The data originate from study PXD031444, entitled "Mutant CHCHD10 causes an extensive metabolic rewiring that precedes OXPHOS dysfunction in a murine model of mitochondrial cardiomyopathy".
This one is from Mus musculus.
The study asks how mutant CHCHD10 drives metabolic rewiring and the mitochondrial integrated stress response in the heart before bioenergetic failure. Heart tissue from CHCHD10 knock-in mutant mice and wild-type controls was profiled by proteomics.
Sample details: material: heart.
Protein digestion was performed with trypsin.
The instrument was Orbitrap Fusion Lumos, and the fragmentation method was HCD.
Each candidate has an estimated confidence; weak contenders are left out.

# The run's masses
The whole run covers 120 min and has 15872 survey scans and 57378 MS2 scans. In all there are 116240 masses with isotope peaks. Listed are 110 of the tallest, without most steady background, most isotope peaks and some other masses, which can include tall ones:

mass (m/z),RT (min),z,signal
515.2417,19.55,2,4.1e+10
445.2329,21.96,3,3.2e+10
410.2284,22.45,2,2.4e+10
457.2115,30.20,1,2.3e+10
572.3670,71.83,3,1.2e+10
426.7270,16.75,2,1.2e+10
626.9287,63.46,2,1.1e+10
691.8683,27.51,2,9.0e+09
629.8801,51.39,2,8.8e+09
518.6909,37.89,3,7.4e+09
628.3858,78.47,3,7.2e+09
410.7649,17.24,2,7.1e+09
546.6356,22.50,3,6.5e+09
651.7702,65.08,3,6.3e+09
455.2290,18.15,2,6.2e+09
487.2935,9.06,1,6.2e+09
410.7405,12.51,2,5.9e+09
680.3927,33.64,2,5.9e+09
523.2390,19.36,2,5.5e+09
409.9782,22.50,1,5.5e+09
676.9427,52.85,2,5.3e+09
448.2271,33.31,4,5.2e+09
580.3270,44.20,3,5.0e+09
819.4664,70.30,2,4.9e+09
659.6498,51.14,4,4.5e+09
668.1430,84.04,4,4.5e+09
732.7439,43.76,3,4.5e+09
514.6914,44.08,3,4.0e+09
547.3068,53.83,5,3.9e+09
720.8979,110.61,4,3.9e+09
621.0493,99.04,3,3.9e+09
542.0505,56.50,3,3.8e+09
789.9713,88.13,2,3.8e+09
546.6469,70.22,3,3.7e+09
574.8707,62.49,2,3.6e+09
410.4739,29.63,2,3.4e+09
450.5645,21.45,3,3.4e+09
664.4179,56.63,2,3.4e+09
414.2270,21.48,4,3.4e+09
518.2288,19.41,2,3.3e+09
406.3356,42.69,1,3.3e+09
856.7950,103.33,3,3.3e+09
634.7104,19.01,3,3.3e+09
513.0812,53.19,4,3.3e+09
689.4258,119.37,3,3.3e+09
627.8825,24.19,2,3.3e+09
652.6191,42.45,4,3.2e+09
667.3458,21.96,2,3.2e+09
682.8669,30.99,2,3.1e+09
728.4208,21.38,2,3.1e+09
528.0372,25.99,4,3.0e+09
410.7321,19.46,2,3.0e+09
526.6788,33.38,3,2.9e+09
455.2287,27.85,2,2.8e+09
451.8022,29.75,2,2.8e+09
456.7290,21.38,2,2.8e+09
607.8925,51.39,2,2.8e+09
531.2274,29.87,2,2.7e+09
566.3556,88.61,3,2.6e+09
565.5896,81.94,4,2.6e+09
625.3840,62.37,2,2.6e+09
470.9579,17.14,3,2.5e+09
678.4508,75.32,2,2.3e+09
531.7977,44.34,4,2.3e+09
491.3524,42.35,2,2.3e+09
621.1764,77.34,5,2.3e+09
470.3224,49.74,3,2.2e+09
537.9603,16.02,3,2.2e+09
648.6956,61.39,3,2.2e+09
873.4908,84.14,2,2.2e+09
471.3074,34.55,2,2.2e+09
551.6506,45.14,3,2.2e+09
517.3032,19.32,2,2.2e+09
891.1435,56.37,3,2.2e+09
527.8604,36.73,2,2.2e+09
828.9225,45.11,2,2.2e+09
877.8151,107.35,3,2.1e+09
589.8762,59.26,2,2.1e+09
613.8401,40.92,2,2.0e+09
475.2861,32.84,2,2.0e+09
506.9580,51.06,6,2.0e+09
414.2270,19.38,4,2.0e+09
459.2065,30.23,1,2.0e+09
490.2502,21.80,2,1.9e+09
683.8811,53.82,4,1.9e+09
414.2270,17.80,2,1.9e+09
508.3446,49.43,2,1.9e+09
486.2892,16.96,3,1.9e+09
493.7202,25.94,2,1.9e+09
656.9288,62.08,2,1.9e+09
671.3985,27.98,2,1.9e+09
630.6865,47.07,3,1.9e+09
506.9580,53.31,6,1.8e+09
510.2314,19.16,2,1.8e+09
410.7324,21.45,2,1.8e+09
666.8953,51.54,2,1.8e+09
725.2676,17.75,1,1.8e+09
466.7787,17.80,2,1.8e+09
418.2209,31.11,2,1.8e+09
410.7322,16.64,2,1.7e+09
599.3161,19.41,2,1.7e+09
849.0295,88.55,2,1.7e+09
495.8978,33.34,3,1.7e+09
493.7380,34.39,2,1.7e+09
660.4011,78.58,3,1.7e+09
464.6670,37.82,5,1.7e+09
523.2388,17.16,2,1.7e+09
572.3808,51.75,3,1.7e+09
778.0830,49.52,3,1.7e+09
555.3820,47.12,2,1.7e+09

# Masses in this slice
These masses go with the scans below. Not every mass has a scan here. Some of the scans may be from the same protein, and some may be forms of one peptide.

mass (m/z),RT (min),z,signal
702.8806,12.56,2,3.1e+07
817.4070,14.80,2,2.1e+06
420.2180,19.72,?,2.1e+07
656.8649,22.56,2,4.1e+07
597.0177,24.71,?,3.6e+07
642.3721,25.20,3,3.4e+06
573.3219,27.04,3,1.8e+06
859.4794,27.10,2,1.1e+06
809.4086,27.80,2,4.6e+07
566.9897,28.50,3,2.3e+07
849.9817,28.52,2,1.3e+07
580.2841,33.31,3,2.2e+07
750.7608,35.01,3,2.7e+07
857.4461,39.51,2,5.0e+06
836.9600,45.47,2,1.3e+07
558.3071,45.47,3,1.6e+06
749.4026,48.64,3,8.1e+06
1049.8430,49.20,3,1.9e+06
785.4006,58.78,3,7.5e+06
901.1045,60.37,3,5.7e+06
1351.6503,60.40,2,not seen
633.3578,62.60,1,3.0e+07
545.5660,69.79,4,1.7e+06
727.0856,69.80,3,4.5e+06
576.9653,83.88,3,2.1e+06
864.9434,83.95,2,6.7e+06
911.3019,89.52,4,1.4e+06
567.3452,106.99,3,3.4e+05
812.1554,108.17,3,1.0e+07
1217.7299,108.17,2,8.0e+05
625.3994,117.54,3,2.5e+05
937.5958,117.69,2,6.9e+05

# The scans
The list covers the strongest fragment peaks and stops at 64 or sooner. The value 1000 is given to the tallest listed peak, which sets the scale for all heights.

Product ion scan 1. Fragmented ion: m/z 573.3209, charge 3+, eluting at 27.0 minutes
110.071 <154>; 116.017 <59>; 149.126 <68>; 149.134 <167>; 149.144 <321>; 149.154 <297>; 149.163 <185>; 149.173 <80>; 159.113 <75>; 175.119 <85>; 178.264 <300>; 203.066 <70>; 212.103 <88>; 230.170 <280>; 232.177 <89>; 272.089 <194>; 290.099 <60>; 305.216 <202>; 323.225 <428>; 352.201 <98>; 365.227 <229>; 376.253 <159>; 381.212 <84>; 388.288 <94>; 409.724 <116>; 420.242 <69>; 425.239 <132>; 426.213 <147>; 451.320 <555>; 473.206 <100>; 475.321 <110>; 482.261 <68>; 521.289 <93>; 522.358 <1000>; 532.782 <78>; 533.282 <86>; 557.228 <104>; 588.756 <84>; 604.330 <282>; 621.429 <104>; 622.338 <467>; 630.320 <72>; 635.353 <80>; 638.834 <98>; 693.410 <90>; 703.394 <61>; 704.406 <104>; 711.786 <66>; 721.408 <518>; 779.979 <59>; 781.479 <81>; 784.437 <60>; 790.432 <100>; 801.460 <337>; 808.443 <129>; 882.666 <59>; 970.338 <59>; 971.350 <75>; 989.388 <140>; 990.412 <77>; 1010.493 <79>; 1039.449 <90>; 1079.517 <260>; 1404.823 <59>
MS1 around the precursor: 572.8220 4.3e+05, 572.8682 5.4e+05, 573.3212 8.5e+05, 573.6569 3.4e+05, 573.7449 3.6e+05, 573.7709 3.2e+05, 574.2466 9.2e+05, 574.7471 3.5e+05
Fragment annotation:
  272.09 SSD-H2O internal
  290.10 SSD internal
  305.22 intact tag
  420.24 b1
  451.32 y1
  521.29 b2
  522.36 y2
  604.33 b3-H2O
  621.43 y3
  622.34 b3
  693.41 a4
  703.39 b4-H2O
  721.41 b4
  790.43 b5-H2O
  808.44 b5
  1010.49 b7
  1079.52 b8-H2O
Peptide: [TMTpro]-DTTVSSDSVAK[TMTpro]
ID confidence: 0.99
Close rivals: none in contention
Source protein: Titin (Ttn, A2ASS6)

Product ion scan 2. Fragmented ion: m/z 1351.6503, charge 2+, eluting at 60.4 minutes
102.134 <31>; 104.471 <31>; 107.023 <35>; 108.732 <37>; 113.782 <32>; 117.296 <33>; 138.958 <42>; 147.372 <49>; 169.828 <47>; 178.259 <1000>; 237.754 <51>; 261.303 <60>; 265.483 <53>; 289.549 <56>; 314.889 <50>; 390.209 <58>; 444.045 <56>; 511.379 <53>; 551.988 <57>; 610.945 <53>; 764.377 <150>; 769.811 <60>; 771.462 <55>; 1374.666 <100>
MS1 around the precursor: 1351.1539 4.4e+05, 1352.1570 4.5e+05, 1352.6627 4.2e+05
Fragment annotation:
  390.21 y3
  764.38 b5
  1374.67 y13
Peptide: [TMTpro]-GEASDYATLDVTGGAYTTYASQR at M+1
ID confidence: 0.60
Close rivals: other (confidence 0.40)
Source protein: Titin (Ttn, A2ASS6), if the peptide is right

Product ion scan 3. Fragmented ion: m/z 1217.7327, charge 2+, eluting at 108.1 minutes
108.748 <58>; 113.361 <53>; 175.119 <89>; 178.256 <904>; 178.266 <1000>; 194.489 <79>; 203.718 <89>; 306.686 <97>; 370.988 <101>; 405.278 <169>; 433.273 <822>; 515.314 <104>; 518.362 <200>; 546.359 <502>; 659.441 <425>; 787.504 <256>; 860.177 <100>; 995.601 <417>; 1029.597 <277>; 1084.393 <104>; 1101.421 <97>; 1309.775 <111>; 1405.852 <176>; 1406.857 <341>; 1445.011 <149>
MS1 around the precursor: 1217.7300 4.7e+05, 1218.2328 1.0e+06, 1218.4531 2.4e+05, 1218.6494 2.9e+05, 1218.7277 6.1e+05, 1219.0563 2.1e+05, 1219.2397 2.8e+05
Fragment annotation:
  175.12 y1
  405.28 a1
  433.27 b1
  518.36 a2
  546.36 b2
  659.44 b3
  787.50 b4
  995.60 y9
  1029.60 b6
  1405.85 y13
Peptide: [TMTpro]-QIIQQNPSLLPALLQQIGR
ID confidence: 0.90
Close rivals: none in contention
Source protein: UV excision repair protein RAD23 homolog B (Rad23b, P54728)

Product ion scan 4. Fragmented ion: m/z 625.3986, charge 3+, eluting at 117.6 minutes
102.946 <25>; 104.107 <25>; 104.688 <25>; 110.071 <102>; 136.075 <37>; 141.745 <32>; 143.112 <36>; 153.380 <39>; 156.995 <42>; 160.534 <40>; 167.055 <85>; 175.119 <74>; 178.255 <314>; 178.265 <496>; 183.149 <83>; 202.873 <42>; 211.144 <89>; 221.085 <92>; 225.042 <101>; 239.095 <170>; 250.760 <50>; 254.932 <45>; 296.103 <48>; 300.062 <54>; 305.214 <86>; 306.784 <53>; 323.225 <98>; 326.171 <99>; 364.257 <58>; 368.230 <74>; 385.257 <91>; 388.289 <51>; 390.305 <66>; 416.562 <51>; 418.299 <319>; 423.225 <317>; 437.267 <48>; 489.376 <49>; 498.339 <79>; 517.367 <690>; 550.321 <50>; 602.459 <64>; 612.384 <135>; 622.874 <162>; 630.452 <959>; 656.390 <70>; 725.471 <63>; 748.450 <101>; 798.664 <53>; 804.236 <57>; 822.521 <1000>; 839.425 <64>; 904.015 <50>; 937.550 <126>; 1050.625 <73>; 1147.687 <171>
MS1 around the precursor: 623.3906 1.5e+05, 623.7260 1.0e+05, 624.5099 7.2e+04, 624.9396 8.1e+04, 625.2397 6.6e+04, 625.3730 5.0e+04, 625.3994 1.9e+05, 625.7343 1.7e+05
Fragment annotation:
  175.12 y1
  183.15 LP-CO internal
  211.14 LP internal
  305.21 intact tag
  326.17 PLD internal
  368.23 y3-NH3
  385.26 y3
  390.31 a1
  418.30 b1
  423.23 PPLD internal
  489.38 a2
  498.34 y4
  517.37 b2
  602.46 a3
  612.38 y5
  622.87 y11^2
  630.45 b3
  725.47 y6
  822.52 y7
  937.55 y8
  1050.63 y9
  1147.69 y10
Peptide: [TMTpro]-LVLPPLDPLNLPLR
ID confidence: 0.99
Close rivals: none in contention
Source protein: Superkiller complex protein 2 (Skic2, Q6NZR5)

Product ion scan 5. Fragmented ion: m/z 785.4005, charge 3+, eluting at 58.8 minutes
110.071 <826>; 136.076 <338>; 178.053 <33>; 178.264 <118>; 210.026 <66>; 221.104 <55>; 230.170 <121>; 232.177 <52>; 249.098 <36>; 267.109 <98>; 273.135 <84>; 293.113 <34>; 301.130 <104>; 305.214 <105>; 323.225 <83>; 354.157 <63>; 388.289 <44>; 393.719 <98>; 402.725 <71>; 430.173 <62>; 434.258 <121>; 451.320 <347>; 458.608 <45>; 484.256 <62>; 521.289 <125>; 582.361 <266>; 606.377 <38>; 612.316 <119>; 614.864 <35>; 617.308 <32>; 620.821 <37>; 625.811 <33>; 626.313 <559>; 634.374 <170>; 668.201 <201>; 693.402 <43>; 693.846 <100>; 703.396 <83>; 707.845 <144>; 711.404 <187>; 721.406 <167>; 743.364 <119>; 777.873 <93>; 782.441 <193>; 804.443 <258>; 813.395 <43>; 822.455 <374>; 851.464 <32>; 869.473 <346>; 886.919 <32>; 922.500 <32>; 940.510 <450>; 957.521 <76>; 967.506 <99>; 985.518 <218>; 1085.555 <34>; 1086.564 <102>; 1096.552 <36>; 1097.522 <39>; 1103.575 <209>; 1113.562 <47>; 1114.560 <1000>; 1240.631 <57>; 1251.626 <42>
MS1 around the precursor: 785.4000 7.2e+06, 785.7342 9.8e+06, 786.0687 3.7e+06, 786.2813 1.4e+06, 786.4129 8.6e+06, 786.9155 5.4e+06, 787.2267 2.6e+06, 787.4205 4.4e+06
Fragment annotation:
  110.07 imm(H)
  136.08 imm(Y)
  249.10 EH-H2O internal
  267.11 EH internal
  273.14 HY-CO internal
  293.11 YE internal
  301.13 HY internal
  305.21 intact tag
  430.17 YEH internal
  434.26 b1
  451.32 y1
  521.29 b2
  582.36 y2
  606.38 a3
  617.31 b8-H2O^2
  620.82 y8^2
  626.31 b8^2
  634.37 b3
  703.40 b4-H2O
  707.85 b9^2
  711.40 y3
  721.41 b4
  743.36 b10^2
  777.87 b11-H2O^2
  782.44 y4
  804.44 b5-H2O
  813.40 b12-H2O^2
  822.46 b5
  851.46 y5-H2O
  869.47 y5
  886.92 b13^2
  922.50 y6-H2O
  940.51 y6
  957.52 a6
  967.51 b6-H2O
  985.52 b6
  1085.56 y7-H2O
  1086.56 a7
  1096.55 b7-H2O
  1103.58 y7
  1114.56 b7
  1240.63 y8
  1251.63 b8
Peptide: [TMTpro]-ESLSTYEHYASAEMK[TMTpro]
ID confidence: 0.99
Close rivals: none in contention
Source protein: Titin (Ttn, A2ASS6)

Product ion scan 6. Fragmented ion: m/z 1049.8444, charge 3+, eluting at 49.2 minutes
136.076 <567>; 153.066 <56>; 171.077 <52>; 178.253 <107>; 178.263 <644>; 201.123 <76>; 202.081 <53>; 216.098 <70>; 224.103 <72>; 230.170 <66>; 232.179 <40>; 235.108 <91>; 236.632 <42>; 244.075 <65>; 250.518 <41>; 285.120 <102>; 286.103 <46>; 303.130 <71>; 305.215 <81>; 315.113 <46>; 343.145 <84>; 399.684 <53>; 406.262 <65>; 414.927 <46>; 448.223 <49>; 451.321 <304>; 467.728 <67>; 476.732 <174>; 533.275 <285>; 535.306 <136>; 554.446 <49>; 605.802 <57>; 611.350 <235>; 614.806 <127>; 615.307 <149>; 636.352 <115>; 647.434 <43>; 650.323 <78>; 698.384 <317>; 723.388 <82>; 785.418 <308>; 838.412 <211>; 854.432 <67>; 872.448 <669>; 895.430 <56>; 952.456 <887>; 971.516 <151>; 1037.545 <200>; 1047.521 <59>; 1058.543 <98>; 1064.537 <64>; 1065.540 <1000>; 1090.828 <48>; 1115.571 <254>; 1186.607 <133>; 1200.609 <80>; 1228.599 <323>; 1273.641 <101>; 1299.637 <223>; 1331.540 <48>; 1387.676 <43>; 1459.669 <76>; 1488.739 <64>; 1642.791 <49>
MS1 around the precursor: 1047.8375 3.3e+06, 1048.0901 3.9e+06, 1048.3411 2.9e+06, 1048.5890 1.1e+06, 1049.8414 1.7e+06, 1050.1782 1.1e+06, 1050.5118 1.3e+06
Fragment annotation:
  136.08 imm(Y)
  201.12 TV internal
  202.08 NS internal
  216.10 TN internal
  235.11 YA internal
  285.12 TNS-H2O internal
  303.13 TNS internal
  305.22 intact tag
  406.26 b1
  451.32 y1
  535.31 b2
  611.35 y2
  636.35 b3
  698.38 y3
  723.39 b4
  785.42 y4
  838.41 b5
  854.43 y5-H2O
  872.45 y5
  895.43 b6
  952.46 b7
  971.52 y6
  1037.55 a8
  1047.52 b8-H2O
  1058.54 y7
  1065.54 b8
  1115.57 y8
  1186.61 y9
  1200.61 a9
  1228.60 b9
  1273.64 y10
  1299.64 b10
  1387.68 y11
  1459.67 b11
  1488.74 y12
Peptide: [TMTpro]-TETSDGGLYAC[Carbamidomethyl]TVTNSAGSVSSSC[Carbamidomethyl]K[TMTpro]
ID confidence: 0.99
Close rivals: none in contention
Source protein: Titin (Ttn, A2ASS6)

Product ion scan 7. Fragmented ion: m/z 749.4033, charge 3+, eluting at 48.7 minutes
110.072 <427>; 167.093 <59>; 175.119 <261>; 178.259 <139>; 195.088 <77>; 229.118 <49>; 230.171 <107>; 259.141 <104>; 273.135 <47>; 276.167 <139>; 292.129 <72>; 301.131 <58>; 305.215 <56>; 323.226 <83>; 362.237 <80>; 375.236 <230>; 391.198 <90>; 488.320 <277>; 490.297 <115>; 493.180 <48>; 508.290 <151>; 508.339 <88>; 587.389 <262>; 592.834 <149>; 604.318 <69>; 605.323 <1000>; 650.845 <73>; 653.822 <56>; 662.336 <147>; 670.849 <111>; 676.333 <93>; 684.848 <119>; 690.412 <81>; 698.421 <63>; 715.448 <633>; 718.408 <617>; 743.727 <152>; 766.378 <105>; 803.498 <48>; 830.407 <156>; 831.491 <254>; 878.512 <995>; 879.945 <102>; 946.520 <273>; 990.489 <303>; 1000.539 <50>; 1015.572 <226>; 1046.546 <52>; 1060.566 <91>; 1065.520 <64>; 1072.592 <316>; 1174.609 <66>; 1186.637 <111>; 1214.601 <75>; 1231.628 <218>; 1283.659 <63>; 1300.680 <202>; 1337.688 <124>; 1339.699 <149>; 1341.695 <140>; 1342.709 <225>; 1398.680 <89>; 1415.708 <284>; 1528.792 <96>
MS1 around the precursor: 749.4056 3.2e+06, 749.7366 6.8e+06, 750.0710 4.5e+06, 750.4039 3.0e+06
Fragment annotation:
  110.07 imm(H)
  167.09 GH-CO internal
  175.12 y1
  195.09 GH internal
  229.12 DL internal
  259.14 y2-NH3
  273.14 HY-CO internal
  276.17 y2
  292.13 YQ internal
  301.13 HY internal
  305.22 intact tag
  362.24 b1
  375.24 y3
  391.20 YQV internal
  488.32 y4
  490.30 b2
  508.29 y8^2
  587.39 y5
  605.32 b3
  650.85 y11^2
  676.33 b10-NH3^2
  684.85 b10^2
  690.41 a4
  698.42 y6-NH3
  715.45 y6
  718.41 b4
  743.73 parent-NH3^3
  766.38 b11^2
  803.50 a5
  830.41 b12^2
  831.49 b5
  878.51 y7
  879.95 b13^2
  946.52 b6
  1015.57 y8
  1060.57 b7
  1072.59 y9
  1174.61 b8
  1186.64 y10
  1214.60 b9-NH3
  1231.63 b9
  1283.66 y11-NH3
  1300.68 y11
  1398.68 y12-NH3
  1415.71 y12
  1528.79 y13
Peptide: [TMTpro]-GQDLIDNNGHYQVIVTR
ID confidence: 0.99
Close rivals: none in contention
Source protein: Titin (Ttn, A2ASS6)

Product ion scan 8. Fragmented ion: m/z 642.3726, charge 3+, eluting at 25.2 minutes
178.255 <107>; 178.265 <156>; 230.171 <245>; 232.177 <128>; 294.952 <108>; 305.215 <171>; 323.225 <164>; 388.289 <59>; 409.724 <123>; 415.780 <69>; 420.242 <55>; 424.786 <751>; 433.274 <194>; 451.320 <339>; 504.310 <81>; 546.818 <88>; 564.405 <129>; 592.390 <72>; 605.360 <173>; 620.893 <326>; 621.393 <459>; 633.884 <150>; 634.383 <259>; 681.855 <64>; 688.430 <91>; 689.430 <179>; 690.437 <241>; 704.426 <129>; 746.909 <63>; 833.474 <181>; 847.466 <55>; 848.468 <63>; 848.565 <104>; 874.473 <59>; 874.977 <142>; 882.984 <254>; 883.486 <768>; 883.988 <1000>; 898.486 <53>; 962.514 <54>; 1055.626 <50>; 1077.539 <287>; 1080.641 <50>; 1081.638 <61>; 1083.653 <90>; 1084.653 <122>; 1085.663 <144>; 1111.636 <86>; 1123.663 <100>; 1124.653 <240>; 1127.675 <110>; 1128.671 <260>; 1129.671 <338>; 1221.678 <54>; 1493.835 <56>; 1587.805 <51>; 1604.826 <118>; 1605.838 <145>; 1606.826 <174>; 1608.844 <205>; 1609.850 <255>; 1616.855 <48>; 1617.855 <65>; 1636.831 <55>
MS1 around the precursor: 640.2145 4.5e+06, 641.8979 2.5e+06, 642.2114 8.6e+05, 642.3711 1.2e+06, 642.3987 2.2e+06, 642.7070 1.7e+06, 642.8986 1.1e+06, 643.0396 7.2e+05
Fragment annotation:
  305.22 intact tag
  424.79 y4^2
  433.27 b1
  451.32 y1
  504.31 b2
  546.82 y6^2
  564.41 y2
  605.36 b3
  704.43 b4
  833.47 b5
  848.57 y4
  962.51 b6
  1077.54 b7
  1221.68 y7
Peptide: [TMTpro]-QATVEEDQRIK[TMTpro]
ID confidence: 0.99
Close rivals: none in contention
Source protein: Titin (Ttn, A2ASS6)

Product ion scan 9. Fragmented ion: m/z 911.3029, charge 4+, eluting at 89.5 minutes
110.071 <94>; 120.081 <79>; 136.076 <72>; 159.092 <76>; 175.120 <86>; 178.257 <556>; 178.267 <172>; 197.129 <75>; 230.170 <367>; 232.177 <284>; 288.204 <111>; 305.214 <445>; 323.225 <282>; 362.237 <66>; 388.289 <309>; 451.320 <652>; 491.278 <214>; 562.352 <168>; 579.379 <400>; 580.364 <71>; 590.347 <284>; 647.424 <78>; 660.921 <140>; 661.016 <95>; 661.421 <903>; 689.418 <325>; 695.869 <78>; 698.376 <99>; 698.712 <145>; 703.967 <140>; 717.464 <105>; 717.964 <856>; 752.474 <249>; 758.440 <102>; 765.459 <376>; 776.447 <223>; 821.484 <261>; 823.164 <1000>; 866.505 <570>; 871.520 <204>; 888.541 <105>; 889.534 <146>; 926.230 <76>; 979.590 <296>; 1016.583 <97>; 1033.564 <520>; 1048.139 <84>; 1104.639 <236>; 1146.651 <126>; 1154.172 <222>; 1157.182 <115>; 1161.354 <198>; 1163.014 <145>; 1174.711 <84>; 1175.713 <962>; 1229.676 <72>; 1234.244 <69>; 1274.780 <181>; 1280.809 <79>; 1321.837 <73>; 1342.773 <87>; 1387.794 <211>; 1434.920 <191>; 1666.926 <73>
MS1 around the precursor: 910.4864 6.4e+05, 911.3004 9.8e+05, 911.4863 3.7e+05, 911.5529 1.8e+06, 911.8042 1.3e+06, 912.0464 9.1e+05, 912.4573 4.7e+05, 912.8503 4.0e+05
Fragment annotation:
  120.08 imm(F)
  159.09 imm(W)
  197.13 PV internal
  305.21 intact tag
  362.24 b1
  451.32 y1
  491.28 b2
  562.35 a3
  579.38 y2
  590.35 b3
  661.42 b7^2
  689.42 b4
  717.96 b8^2
  752.47 b13^3
  758.44 b5-H2O
  765.46 y3
  776.45 b5
  821.48 PFSGK[TMTpro] internal
  823.16 b15^3
  866.51 y4
  871.52 b6-H2O
  888.54 b17^3
  889.53 b6
  926.23 b18^3
  979.59 y5
  1104.64 y14^2
  1175.71 y7
  1234.24 b15^2
  1321.84 b7
  1387.79 y9
  1434.92 b8
Peptide: [TMTpro]-GEVVSIK[TMTpro]IPFSGK[TMTpro]PDPVITWQK[TMTpro]
ID confidence: 0.99
Close rivals: none in contention
Source protein: Titin (Ttn, A2ASS6)

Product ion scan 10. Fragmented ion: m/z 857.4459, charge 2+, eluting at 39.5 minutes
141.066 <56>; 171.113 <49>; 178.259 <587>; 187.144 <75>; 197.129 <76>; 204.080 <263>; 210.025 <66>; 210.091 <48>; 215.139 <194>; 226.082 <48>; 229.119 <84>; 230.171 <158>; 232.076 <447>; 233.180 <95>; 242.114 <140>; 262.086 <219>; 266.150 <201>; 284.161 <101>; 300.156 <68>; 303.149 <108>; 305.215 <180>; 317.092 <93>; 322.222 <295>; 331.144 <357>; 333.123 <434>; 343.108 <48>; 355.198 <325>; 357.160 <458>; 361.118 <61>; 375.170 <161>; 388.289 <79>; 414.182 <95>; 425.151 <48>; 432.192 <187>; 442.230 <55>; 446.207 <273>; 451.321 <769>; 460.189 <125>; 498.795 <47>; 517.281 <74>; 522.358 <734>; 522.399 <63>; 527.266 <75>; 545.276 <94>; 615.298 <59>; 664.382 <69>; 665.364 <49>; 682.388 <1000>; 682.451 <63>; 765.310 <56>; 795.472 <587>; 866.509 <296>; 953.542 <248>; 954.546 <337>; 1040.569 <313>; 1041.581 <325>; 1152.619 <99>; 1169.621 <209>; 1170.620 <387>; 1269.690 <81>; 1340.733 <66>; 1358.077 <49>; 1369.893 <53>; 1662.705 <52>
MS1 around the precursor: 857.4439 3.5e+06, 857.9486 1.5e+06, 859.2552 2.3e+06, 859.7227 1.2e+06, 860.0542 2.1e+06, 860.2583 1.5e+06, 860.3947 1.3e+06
Fragment annotation:
  171.11 AV internal
  187.14 a2
  197.13 b2-H2O
  204.08 C[Carbamidomethyl]A-CO internal
  215.14 b2
  229.12 VE internal
  232.08 C[Carbamidomethyl]A internal
  262.09 TC[Carbamidomethyl] internal
  300.16 AVE internal
  305.22 intact tag
  331.14 C[Carbamidomethyl]AV internal
  333.12 TC[Carbamidomethyl]A internal
  357.16 b3-H2O
  375.17 b3
  432.19 TC[Carbamidomethyl]AV internal
  446.21 b4
  451.32 y1
  460.19 C[Carbamidomethyl]AVE internal
  517.28 a5
  522.36 y2
  527.27 b5-H2O
  545.28 b5
  664.38 y3-H2O
  665.36 y3-NH3
  682.39 y3
  795.47 y4
  866.51 y5
  953.54 y6
  1040.57 y7
  1041.58 y7 isotope
  1169.62 y8
Peptide: LTC[Carbamidomethyl]AVESSALC[Carbamidomethyl]AK[TMTpro]
ID confidence: 0.99
Close rivals: none in contention
Source protein: Titin (Ttn, A2ASS6)

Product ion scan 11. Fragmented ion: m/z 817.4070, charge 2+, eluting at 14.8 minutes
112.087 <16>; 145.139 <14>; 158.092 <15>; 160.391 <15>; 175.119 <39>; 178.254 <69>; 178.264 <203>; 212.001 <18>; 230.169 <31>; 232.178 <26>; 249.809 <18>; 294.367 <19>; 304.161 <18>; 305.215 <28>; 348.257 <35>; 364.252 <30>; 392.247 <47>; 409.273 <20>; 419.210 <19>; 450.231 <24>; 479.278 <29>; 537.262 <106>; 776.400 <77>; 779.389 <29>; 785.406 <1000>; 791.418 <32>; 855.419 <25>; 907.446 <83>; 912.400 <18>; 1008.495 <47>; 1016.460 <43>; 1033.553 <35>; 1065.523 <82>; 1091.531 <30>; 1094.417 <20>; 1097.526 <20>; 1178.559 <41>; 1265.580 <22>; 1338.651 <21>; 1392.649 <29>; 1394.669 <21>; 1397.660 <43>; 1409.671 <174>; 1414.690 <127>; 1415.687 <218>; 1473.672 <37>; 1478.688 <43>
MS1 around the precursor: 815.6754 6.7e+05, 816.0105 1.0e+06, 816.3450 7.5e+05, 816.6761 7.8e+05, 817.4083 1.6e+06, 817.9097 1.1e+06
Fragment annotation:
  112.09 imm(R-NH3)
  158.09 y1-NH3
  175.12 y1
  305.22 intact tag
  364.25 a1
  392.25 b1
  450.23 y4
  479.28 b2
  537.26 y5
  779.39 y7
  785.41 parent-CH4SO^2
  791.42 b5-CH4SO
  855.42 b5
  907.45 y8
  1008.50 y9
  1033.55 b7-CH4SO
  1091.53 y10-CH4SO
  1178.56 y11-CH4SO
Peptide: [TMTpro]-SSM[Oxidation]TQLESSTSR
ID confidence: 0.99
Close rivals: none in contention
Source protein: Titin (Ttn, A2ASS6)

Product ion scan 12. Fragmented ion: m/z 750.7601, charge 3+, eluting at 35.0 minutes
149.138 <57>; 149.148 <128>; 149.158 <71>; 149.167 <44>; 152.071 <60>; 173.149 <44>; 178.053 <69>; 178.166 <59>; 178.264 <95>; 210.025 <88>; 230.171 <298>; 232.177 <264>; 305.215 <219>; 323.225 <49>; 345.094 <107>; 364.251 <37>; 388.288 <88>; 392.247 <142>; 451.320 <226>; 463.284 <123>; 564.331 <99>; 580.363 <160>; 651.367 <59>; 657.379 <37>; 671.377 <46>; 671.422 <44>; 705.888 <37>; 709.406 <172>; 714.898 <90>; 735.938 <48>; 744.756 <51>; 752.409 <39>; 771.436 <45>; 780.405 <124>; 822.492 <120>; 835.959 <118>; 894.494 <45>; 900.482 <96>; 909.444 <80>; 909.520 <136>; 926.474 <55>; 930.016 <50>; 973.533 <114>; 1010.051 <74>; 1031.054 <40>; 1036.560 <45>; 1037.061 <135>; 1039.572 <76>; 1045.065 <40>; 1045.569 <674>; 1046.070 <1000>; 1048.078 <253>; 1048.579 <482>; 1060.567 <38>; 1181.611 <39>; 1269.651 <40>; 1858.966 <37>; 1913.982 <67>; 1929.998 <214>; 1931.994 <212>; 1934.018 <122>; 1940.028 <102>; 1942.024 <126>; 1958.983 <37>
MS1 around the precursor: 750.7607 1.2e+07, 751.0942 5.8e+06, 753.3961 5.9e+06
Fragment annotation:
  305.22 intact tag
  364.25 a1
  392.25 b1
  451.32 y1
  463.28 b2
  564.33 b3
  580.36 y2
  651.37 b4
  671.38 b7^2
  671.42 y6^2
  705.89 b8-H2O^2
  709.41 y3
  714.90 b8^2
  735.94 y7^2
  744.76 parent-H2O^3
  752.41 a5
  771.44 b9^2
  780.41 b5
  822.49 y4
  835.96 b10^2
  894.49 y10^2
  900.48 b11^2
  909.44 b6
  909.52 y5
  930.02 y11^2
Peptide: [TMTpro]-SATSEEK[TMTpro]SLEEK[TMTpro]
ID confidence: 0.99
Close rivals: none in contention
Source protein: Titin (Ttn, A2ASS6)

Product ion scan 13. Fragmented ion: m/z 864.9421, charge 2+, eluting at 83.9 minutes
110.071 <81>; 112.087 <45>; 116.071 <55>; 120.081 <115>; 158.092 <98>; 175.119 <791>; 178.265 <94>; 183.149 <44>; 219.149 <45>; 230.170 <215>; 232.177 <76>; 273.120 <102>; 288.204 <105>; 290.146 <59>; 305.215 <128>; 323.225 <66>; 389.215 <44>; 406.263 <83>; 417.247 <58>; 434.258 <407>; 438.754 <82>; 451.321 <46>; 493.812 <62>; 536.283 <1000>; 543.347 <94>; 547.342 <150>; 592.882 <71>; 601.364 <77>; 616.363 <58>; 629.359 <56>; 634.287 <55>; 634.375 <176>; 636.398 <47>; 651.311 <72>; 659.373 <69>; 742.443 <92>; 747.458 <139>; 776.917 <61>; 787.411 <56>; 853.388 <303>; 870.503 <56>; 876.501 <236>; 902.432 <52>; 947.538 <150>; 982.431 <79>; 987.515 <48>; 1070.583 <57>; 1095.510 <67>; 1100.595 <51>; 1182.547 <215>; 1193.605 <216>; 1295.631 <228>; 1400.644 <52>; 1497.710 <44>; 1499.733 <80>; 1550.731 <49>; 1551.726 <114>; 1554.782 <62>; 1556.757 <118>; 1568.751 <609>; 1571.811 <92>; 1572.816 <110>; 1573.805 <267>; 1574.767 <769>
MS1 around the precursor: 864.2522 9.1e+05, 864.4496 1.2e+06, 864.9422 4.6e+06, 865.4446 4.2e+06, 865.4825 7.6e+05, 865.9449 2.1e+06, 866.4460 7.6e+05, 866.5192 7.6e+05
Fragment annotation:
  112.09 imm(R-NH3)
  120.08 imm(F)
  158.09 y1-NH3
  175.12 y1
  273.12 y2-NH3
  290.15 y2
  305.22 intact tag
  389.22 y3
  406.26 a1
  434.26 b1
  536.28 y4
  547.34 b2
  616.36 b3-H2O
  634.29 y5-NH3
  634.38 b3
  651.31 y5
  747.46 b4
  853.39 y7
  876.50 b5
  947.54 b6
  982.43 y8
  1095.51 y9
  1182.55 y10
  1193.61 b8
  1295.63 y11
  1554.78 b11
Peptide: [TMTpro]-EISLEAMDFVDR
ID confidence: 0.99
Close rivals: none in contention
Source protein: Titin (Ttn, A2ASS6)

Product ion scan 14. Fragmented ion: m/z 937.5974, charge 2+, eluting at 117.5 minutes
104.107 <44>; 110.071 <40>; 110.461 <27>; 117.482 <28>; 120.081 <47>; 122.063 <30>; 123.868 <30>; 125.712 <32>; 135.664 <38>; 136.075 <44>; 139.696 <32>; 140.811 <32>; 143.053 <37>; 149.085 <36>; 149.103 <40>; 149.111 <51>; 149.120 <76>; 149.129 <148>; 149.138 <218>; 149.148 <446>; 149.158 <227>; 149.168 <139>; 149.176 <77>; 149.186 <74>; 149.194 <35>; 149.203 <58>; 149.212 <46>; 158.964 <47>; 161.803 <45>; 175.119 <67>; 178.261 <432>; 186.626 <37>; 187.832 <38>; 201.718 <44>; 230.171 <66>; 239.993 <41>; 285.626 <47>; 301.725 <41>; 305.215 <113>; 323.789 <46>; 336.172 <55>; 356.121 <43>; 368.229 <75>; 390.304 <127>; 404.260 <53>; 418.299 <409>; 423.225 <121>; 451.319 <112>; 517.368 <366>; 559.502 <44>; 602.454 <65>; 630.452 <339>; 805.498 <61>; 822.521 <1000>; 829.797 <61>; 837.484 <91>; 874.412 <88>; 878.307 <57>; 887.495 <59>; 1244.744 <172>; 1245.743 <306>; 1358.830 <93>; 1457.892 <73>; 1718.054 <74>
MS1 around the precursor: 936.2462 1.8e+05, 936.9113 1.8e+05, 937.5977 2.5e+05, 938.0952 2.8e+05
The same neutral mass as scan 4, at another charge and at about the same time. Recurring here: scan 4's b1, b2, b3, y1 and y7.
Fragment annotation:
  175.12 y1
  305.22 intact tag
  368.23 y3-NH3
  390.30 a1
  418.30 b1
  423.23 PPLD internal
  517.37 b2
  602.45 a3
  630.45 b3
  805.50 y7-NH3
  822.52 y7
  1244.74 y11
  1358.83 b10-H2O
Peptide: [TMTpro]-LVLPPLDPLNLPLR
ID confidence: 0.90
Close rivals: none in contention
Source protein: Superkiller complex protein 2 (Skic2, Q6NZR5)

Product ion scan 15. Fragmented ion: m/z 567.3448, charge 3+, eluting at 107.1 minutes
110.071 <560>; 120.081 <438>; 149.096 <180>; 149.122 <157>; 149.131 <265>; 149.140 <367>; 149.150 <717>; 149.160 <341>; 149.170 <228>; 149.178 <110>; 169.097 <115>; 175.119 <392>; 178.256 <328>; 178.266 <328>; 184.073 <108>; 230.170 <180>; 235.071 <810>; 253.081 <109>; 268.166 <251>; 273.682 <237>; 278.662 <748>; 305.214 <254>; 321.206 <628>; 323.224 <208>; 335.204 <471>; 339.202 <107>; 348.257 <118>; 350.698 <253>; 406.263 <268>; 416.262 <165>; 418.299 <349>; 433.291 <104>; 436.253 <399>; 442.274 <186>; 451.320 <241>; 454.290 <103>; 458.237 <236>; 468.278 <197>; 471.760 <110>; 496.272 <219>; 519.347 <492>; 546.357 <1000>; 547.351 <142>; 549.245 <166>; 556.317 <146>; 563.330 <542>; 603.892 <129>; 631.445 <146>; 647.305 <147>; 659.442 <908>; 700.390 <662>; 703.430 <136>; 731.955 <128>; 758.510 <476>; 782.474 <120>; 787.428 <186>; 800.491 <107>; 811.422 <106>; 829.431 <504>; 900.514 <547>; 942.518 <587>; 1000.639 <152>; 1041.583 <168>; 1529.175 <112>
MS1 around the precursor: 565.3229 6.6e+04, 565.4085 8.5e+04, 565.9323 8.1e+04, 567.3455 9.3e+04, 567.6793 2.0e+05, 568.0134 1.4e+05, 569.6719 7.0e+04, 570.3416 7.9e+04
Fragment annotation:
  110.07 imm(H)
  120.08 imm(F)
  175.12 y1
  305.21 intact tag
  350.70 y5^2
  416.26 y3
  418.30 b1
  471.76 y7^2
  546.36 b2
  563.33 y4
  631.45 a3
  659.44 b3
  700.39 y5
  758.51 b4
  811.42 y6-H2O
  829.43 y6
  942.52 y7
  1000.64 b6
  1041.58 y8
Peptide: [TMTpro]-LQLVLEHFLQR
ID confidence: 0.99
Close rivals: none in contention
Source protein: RUS family member 1 (Rusf1, Q91W34)

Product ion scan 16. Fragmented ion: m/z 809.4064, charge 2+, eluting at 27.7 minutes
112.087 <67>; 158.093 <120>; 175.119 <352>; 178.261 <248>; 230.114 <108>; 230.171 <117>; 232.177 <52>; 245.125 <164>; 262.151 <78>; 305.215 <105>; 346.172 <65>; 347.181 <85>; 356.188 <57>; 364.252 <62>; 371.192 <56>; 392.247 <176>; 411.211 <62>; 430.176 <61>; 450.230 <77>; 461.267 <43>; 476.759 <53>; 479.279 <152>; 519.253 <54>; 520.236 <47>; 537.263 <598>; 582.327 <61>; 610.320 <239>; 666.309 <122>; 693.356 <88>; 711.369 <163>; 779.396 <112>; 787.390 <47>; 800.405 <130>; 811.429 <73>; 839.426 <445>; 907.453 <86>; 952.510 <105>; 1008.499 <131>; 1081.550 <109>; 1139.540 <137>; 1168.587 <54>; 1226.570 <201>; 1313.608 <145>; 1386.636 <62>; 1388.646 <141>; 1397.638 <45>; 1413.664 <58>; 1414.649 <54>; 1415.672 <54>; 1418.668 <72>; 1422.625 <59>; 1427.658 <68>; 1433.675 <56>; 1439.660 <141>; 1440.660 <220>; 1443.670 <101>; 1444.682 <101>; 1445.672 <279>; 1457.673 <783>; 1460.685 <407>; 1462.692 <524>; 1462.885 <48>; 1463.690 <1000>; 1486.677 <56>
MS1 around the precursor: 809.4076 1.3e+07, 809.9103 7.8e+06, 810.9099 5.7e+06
Compared with scan 11, the neutral mass is about 16.00 Da lighter. Recurring here: scan 11's b1, b2, y1, y4, y5, y7, y8 and y9. Shifted by that mass: scan 11's b5 to 839.43.
Fragment annotation:
  112.09 imm(R-NH3)
  158.09 y1-NH3
  175.12 y1
  230.11 TQ internal
  245.13 y2-NH3
  262.15 y2
  305.22 intact tag
  346.17 y3-NH3
  364.25 a1
  371.19 QLE internal
  392.25 b1
  450.23 y4
  461.27 b2-H2O
  479.28 b2
  519.25 y5-H2O
  520.24 y5-NH3
  537.26 y5
  582.33 a3
  610.32 b3
  666.31 y6
  693.36 b4-H2O
  711.37 b4
  779.40 y7
  800.41 parent-H2O^2
  811.43 a5
  839.43 b5
  907.45 y8
  952.51 b6
  1008.50 y9
  1081.55 b7
  1139.54 y10
  1168.59 b8
  1226.57 y11
Peptide: [TMTpro]-SSMTQLESSTSR
ID confidence: 0.99
Close rivals: none in contention
Source protein: Titin (Ttn, A2ASS6)

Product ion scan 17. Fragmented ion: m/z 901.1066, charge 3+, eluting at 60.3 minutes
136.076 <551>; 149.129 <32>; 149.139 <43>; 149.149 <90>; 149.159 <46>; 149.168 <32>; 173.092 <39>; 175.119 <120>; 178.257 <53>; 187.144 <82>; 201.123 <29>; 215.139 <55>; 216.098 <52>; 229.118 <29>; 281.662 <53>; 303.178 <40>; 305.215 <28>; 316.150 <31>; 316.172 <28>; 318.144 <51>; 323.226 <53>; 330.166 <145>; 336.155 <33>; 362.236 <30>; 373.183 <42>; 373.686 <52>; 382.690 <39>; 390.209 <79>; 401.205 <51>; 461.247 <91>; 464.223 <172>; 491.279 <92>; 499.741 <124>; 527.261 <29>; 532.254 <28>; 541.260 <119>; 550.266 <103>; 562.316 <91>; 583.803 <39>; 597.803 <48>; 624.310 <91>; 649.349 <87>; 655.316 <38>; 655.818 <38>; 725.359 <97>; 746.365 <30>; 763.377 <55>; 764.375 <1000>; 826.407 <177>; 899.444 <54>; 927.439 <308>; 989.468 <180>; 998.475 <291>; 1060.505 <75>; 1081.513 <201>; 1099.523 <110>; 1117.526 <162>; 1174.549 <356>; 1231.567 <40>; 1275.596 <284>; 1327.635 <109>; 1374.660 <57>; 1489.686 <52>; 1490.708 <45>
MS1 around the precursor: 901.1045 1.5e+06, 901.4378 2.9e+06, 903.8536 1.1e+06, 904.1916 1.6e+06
Fragment annotation:
  136.08 imm(Y)
  173.09 AT internal
  175.12 y1
  187.14 TL-CO internal
  201.12 VT internal
  215.14 TL internal
  216.10 SQ internal
  229.12 LD internal
  303.18 y2
  305.22 intact tag
  316.15 DVT internal
  318.14 YAT-H2O internal
  330.17 TLD internal
  336.16 YAT internal
  362.24 b1
  373.18 y3-NH3
  390.21 y3
  401.21 ATLD internal
  461.25 y4
  491.28 b2
  550.27 y10-H2O^2
  562.32 b3
  624.31 y5
  649.35 b4
  725.36 y6
  746.37 b5-H2O
  764.38 b5
  826.41 y7
  899.44 a6
  927.44 b6
  989.47 y8
  998.48 b7
  1060.51 y9
  1081.51 b8-H2O
  1099.52 b8
  1117.53 y10
  1174.55 y11
  1275.60 y12
  1327.64 b10
  1374.66 y13
  1489.69 y14
Peptide: [TMTpro]-GEASDYATLDVTGGAYTTYASQR
ID confidence: 0.99
Close rivals: none in contention
Source protein: Titin (Ttn, A2ASS6)

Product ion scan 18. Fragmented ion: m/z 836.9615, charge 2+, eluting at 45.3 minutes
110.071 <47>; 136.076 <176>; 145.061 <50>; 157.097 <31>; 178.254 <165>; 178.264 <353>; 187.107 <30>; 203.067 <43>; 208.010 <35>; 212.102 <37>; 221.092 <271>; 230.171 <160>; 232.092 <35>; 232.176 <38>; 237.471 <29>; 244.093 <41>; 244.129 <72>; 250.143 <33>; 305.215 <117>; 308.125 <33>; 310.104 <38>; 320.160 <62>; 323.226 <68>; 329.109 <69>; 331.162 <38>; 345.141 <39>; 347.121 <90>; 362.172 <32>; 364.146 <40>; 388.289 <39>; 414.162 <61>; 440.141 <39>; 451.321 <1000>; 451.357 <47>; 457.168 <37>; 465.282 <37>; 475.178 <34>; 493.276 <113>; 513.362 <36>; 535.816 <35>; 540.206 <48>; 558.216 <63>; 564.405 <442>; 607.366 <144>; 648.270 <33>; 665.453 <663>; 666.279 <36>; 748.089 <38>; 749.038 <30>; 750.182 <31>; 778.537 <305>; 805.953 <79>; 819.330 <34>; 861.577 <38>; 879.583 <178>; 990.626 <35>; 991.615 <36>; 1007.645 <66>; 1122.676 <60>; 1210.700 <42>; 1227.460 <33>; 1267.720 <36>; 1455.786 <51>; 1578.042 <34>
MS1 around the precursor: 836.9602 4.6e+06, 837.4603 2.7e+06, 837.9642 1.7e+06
Fragment annotation:
  136.08 imm(Y)
  145.06 SG internal
  157.10 GV internal
  187.11 VS internal
  203.07 SD internal
  221.09 b2
  232.09 SGS internal
  244.09 DQ internal
  244.13 GVS internal
  305.22 intact tag
  320.16 b3
  331.16 VSGS internal
  345.14 DQT internal
  347.12 SGSD internal
  451.32 y1
  564.41 y2
  648.27 b7-H2O
  665.45 y3
  666.28 b7
  778.54 y4
  861.58 y5-H2O
  879.58 y5
  990.63 y6-NH3
  1007.65 y6
  1122.68 y7
Peptide: YGVSGSDQTLTIK[TMTpro]
ID confidence: 0.99
Close rivals: none in contention
Source protein: Titin (Ttn, A2ASS6)

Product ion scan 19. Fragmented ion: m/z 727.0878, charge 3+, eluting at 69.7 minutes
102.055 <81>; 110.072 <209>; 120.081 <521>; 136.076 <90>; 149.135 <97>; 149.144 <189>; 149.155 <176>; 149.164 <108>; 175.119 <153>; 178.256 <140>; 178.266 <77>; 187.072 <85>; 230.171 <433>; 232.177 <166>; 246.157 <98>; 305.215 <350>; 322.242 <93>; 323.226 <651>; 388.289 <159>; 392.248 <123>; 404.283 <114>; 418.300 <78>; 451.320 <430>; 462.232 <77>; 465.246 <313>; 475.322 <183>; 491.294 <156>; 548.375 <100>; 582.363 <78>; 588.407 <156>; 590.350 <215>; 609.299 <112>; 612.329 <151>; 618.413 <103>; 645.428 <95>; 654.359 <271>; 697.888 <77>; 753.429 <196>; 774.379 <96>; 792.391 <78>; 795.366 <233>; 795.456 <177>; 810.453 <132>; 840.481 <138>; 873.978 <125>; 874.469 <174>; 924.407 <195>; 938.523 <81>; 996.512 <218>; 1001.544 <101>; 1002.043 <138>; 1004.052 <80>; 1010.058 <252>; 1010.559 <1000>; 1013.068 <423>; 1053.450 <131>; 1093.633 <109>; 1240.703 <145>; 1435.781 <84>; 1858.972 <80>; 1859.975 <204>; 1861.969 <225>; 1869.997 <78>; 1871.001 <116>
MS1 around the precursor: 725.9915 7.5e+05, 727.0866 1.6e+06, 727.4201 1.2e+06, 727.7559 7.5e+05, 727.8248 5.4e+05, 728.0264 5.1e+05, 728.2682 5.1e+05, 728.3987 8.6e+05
Fragment annotation:
  102.06 imm(E)
  120.08 imm(F)
  305.22 intact tag
  392.25 b1
  451.32 y1
  840.48 b5
  1093.63 y7
  1240.70 y8
Peptide: [TMTpro]-SFTSLVFSNGVERK[TMTpro]
ID confidence: 0.90
Close rivals: none in contention
Source protein: Titin (Ttn, A2ASS6)

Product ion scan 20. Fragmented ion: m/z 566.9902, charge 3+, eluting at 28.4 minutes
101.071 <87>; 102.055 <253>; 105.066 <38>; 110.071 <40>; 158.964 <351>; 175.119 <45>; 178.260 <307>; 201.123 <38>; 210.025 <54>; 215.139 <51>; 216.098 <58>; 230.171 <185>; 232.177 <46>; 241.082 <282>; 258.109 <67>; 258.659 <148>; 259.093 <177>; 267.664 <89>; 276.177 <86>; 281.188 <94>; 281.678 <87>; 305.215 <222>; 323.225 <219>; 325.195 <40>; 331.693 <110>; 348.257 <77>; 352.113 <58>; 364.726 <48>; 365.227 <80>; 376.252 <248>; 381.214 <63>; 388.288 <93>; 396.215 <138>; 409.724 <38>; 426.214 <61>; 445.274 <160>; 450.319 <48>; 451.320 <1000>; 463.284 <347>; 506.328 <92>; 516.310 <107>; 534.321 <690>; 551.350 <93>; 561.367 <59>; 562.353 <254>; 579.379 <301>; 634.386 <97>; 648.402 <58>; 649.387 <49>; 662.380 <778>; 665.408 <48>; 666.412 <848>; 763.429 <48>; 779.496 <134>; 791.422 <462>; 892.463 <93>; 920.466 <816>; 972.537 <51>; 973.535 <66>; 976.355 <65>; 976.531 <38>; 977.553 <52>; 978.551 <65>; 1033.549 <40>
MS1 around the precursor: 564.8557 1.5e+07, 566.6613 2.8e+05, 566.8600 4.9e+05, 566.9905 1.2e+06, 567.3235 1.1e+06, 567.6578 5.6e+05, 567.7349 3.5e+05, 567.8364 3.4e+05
Fragment annotation:
  101.07 imm(Q)
  102.06 imm(E)
  201.12 IS internal
  216.10 SQ internal
  241.08 EE-H2O internal
  258.11 QE internal
  259.09 EE internal
  281.68 y2-NH3^2
  305.22 intact tag
  325.20 y3-NH3^2
  348.26 a1
  376.25 b1
  445.27 b2-H2O
  451.32 y1
  463.28 b2
  506.33 a3
  516.31 b3-H2O
  534.32 b3
  561.37 y2-H2O
  562.35 y2-NH3
  579.38 y2
  634.39 a4
  648.40 y3-H2O
  649.39 y3-NH3
  662.38 b4
  666.41 y3
  763.43 a5
  779.50 y4
  791.42 b5
  920.47 b6
  1033.55 b7
Peptide: [TMTpro]-ASAQEEISQK[TMTpro]
ID confidence: 0.99
Close rivals: none in contention
Source protein: Titin (Ttn, A2ASS6)

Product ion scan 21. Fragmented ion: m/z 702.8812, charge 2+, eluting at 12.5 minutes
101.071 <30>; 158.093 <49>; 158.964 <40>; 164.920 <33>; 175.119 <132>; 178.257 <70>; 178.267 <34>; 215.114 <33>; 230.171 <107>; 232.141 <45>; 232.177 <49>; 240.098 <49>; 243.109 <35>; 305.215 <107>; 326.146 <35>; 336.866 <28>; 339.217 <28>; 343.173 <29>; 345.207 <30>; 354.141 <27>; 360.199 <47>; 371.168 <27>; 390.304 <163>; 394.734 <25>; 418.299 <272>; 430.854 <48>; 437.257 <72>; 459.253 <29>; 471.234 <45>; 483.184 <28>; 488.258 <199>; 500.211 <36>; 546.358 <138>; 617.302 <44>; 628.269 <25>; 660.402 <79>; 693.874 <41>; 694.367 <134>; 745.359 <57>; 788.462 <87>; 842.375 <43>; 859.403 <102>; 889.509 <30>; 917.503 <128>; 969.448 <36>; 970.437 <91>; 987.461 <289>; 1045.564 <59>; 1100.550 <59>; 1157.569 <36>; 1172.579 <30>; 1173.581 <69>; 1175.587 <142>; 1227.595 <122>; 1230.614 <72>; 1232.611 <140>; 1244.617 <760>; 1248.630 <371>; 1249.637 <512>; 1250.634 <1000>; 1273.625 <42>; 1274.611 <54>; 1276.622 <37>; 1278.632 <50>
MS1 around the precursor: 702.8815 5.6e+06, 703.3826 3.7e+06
Fragment annotation:
  101.07 imm(Q)
  158.09 y1-NH3
  175.12 y1
  215.11 y2-NH3
  232.14 y2
  305.22 intact tag
  343.17 y3-NH3
  360.20 y3
  371.17 QNQ internal
  390.30 a1
  418.30 b1
  471.23 y4-NH3
  488.26 y4
  500.21 QNQE internal
  546.36 b2
  617.30 y5
  660.40 b3
  693.87 parent-H2O^2
  694.37 parent-NH3^2
  745.36 y6
  788.46 b4
  842.38 y7-NH3
  859.40 y7
  889.51 a5
  917.50 b5
  969.45 y8-H2O
  970.44 y8-NH3
  987.46 y8
  1045.56 b6
Peptide: [TMTpro]-IQNQEQQGR
ID confidence: 0.99
Close rivals: none in contention
Source protein: Titin (Ttn, A2ASS6)

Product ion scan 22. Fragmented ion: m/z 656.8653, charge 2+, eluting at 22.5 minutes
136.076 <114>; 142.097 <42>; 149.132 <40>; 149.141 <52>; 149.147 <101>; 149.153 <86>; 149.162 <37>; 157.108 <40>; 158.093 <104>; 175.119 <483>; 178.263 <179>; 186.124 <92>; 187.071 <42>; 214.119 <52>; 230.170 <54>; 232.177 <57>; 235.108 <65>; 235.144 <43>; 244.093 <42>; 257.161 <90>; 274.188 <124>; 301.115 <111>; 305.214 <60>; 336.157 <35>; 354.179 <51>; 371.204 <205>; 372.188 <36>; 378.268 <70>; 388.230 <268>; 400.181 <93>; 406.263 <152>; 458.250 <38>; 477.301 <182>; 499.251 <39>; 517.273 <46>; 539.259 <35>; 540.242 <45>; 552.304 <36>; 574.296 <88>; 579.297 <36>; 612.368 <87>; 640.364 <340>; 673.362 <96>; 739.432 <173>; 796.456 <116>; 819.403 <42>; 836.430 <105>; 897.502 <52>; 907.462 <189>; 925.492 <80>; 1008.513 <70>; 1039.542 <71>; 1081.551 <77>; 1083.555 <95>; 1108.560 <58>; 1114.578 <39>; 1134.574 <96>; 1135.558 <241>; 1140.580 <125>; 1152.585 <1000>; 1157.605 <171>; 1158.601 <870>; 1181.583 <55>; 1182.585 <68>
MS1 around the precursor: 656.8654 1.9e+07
Fragment annotation:
  136.08 imm(Y)
  157.11 y1-H2O
  158.09 y1-NH3
  175.12 y1
  186.12 NV-CO internal
  187.07 GE internal
  214.12 NV internal
  235.11 AY internal
  244.09 EN internal
  257.16 y2-NH3
  274.19 y2
  301.12 GEN internal
  305.21 intact tag
  371.20 y3-NH3
  378.27 a1
  388.23 y3
  400.18 VGEN internal
  406.26 b1
  477.30 b2
  517.27 y4
  574.30 y5
  612.37 a3
  640.36 b3
  673.36 y6
  739.43 b4
  796.46 b5
  819.40 y7-NH3
  836.43 y7
  897.50 a6
  907.46 y8
  925.49 b6
  1039.54 b7
Peptide: [TMTpro]-TAYVGENVR
ID confidence: 0.99
Close rivals: none in contention
Source protein: Titin (Ttn, A2ASS6)

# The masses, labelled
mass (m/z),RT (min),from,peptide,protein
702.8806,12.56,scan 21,[TMTpro]-IQNQEQQGR,Ttn
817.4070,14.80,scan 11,[TMTpro]-SSM[Oxidation]TQLESSTSR,Ttn
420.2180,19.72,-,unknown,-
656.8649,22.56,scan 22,[TMTpro]-TAYVGENVR,Ttn
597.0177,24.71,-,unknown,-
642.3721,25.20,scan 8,[TMTpro]-QATVEEDQRIK[TMTpro],Ttn
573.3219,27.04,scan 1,[TMTpro]-DTTVSSDSVAK[TMTpro],Ttn
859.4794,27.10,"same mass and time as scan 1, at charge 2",[TMTpro]-DTTVSSDSVAK[TMTpro],Ttn
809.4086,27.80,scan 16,[TMTpro]-SSMTQLESSTSR,Ttn
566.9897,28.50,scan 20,[TMTpro]-ASAQEEISQK[TMTpro],Ttn
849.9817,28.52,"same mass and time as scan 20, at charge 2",[TMTpro]-ASAQEEISQK[TMTpro],Ttn
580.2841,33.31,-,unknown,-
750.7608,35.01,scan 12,[TMTpro]-SATSEEK[TMTpro]SLEEK[TMTpro],Ttn
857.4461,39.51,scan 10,LTC[Carbamidomethyl]AVESSALC[Carbamidomethyl]AK[TMTpro],Ttn
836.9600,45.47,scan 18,YGVSGSDQTLTIK[TMTpro],Ttn
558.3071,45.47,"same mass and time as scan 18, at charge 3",YGVSGSDQTLTIK[TMTpro],Ttn
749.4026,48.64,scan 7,[TMTpro]-GQDLIDNNGHYQVIVTR,Ttn
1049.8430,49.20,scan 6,[TMTpro]-TETSDGGLYAC[Carbamidomethyl]TVTNSAGSVSSSC[Carbamidomethyl]K[TMTpro],Ttn
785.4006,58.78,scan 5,[TMTpro]-ESLSTYEHYASAEMK[TMTpro],Ttn
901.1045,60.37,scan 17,[TMTpro]-GEASDYATLDVTGGAYTTYASQR,Ttn
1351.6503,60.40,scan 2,[TMTpro]-GEASDYATLDVTGGAYTTYASQR at M+1 (uncertain),"Ttn, if the peptide is right"
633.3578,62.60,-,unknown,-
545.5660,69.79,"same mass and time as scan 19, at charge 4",[TMTpro]-SFTSLVFSNGVERK[TMTpro],Ttn
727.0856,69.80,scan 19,[TMTpro]-SFTSLVFSNGVERK[TMTpro],Ttn
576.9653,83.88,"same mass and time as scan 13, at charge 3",[TMTpro]-EISLEAMDFVDR,Ttn
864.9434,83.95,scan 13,[TMTpro]-EISLEAMDFVDR,Ttn
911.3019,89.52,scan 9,[TMTpro]-GEVVSIK[TMTpro]IPFSGK[TMTpro]PDPVITWQK[TMTpro],Ttn
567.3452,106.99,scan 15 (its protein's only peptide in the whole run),[TMTpro]-LQLVLEHFLQR,Rusf1 (rests on one peptide)
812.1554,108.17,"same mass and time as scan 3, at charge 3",[TMTpro]-QIIQQNPSLLPALLQQIGR,Rad23b
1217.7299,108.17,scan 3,[TMTpro]-QIIQQNPSLLPALLQQIGR,Rad23b
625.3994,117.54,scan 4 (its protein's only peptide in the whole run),[TMTpro]-LVLPPLDPLNLPLR,Skic2 (rests on one peptide)
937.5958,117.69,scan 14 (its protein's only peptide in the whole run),[TMTpro]-LVLPPLDPLNLPLR,Skic2 (rests on one peptide)

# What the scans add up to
- Scans 1, 5, 6, 7, 8, 9, 10, 11, 12, 13, 16, 17, 18, 19, 20, 21 and 22: 16 peptides of Titin (Ttn, A2ASS6). These scans cover residues 32831-32883, 33262-33273, 33488-33496, 33770-33780, 34242-34264, 34312-34338, 34524-34536, 34649-34659, 34703-34727, 34755-34764, 34874-34886, 35096-35107 and 35158-35166 of its 35213 residues. Scan 2 may belong here too.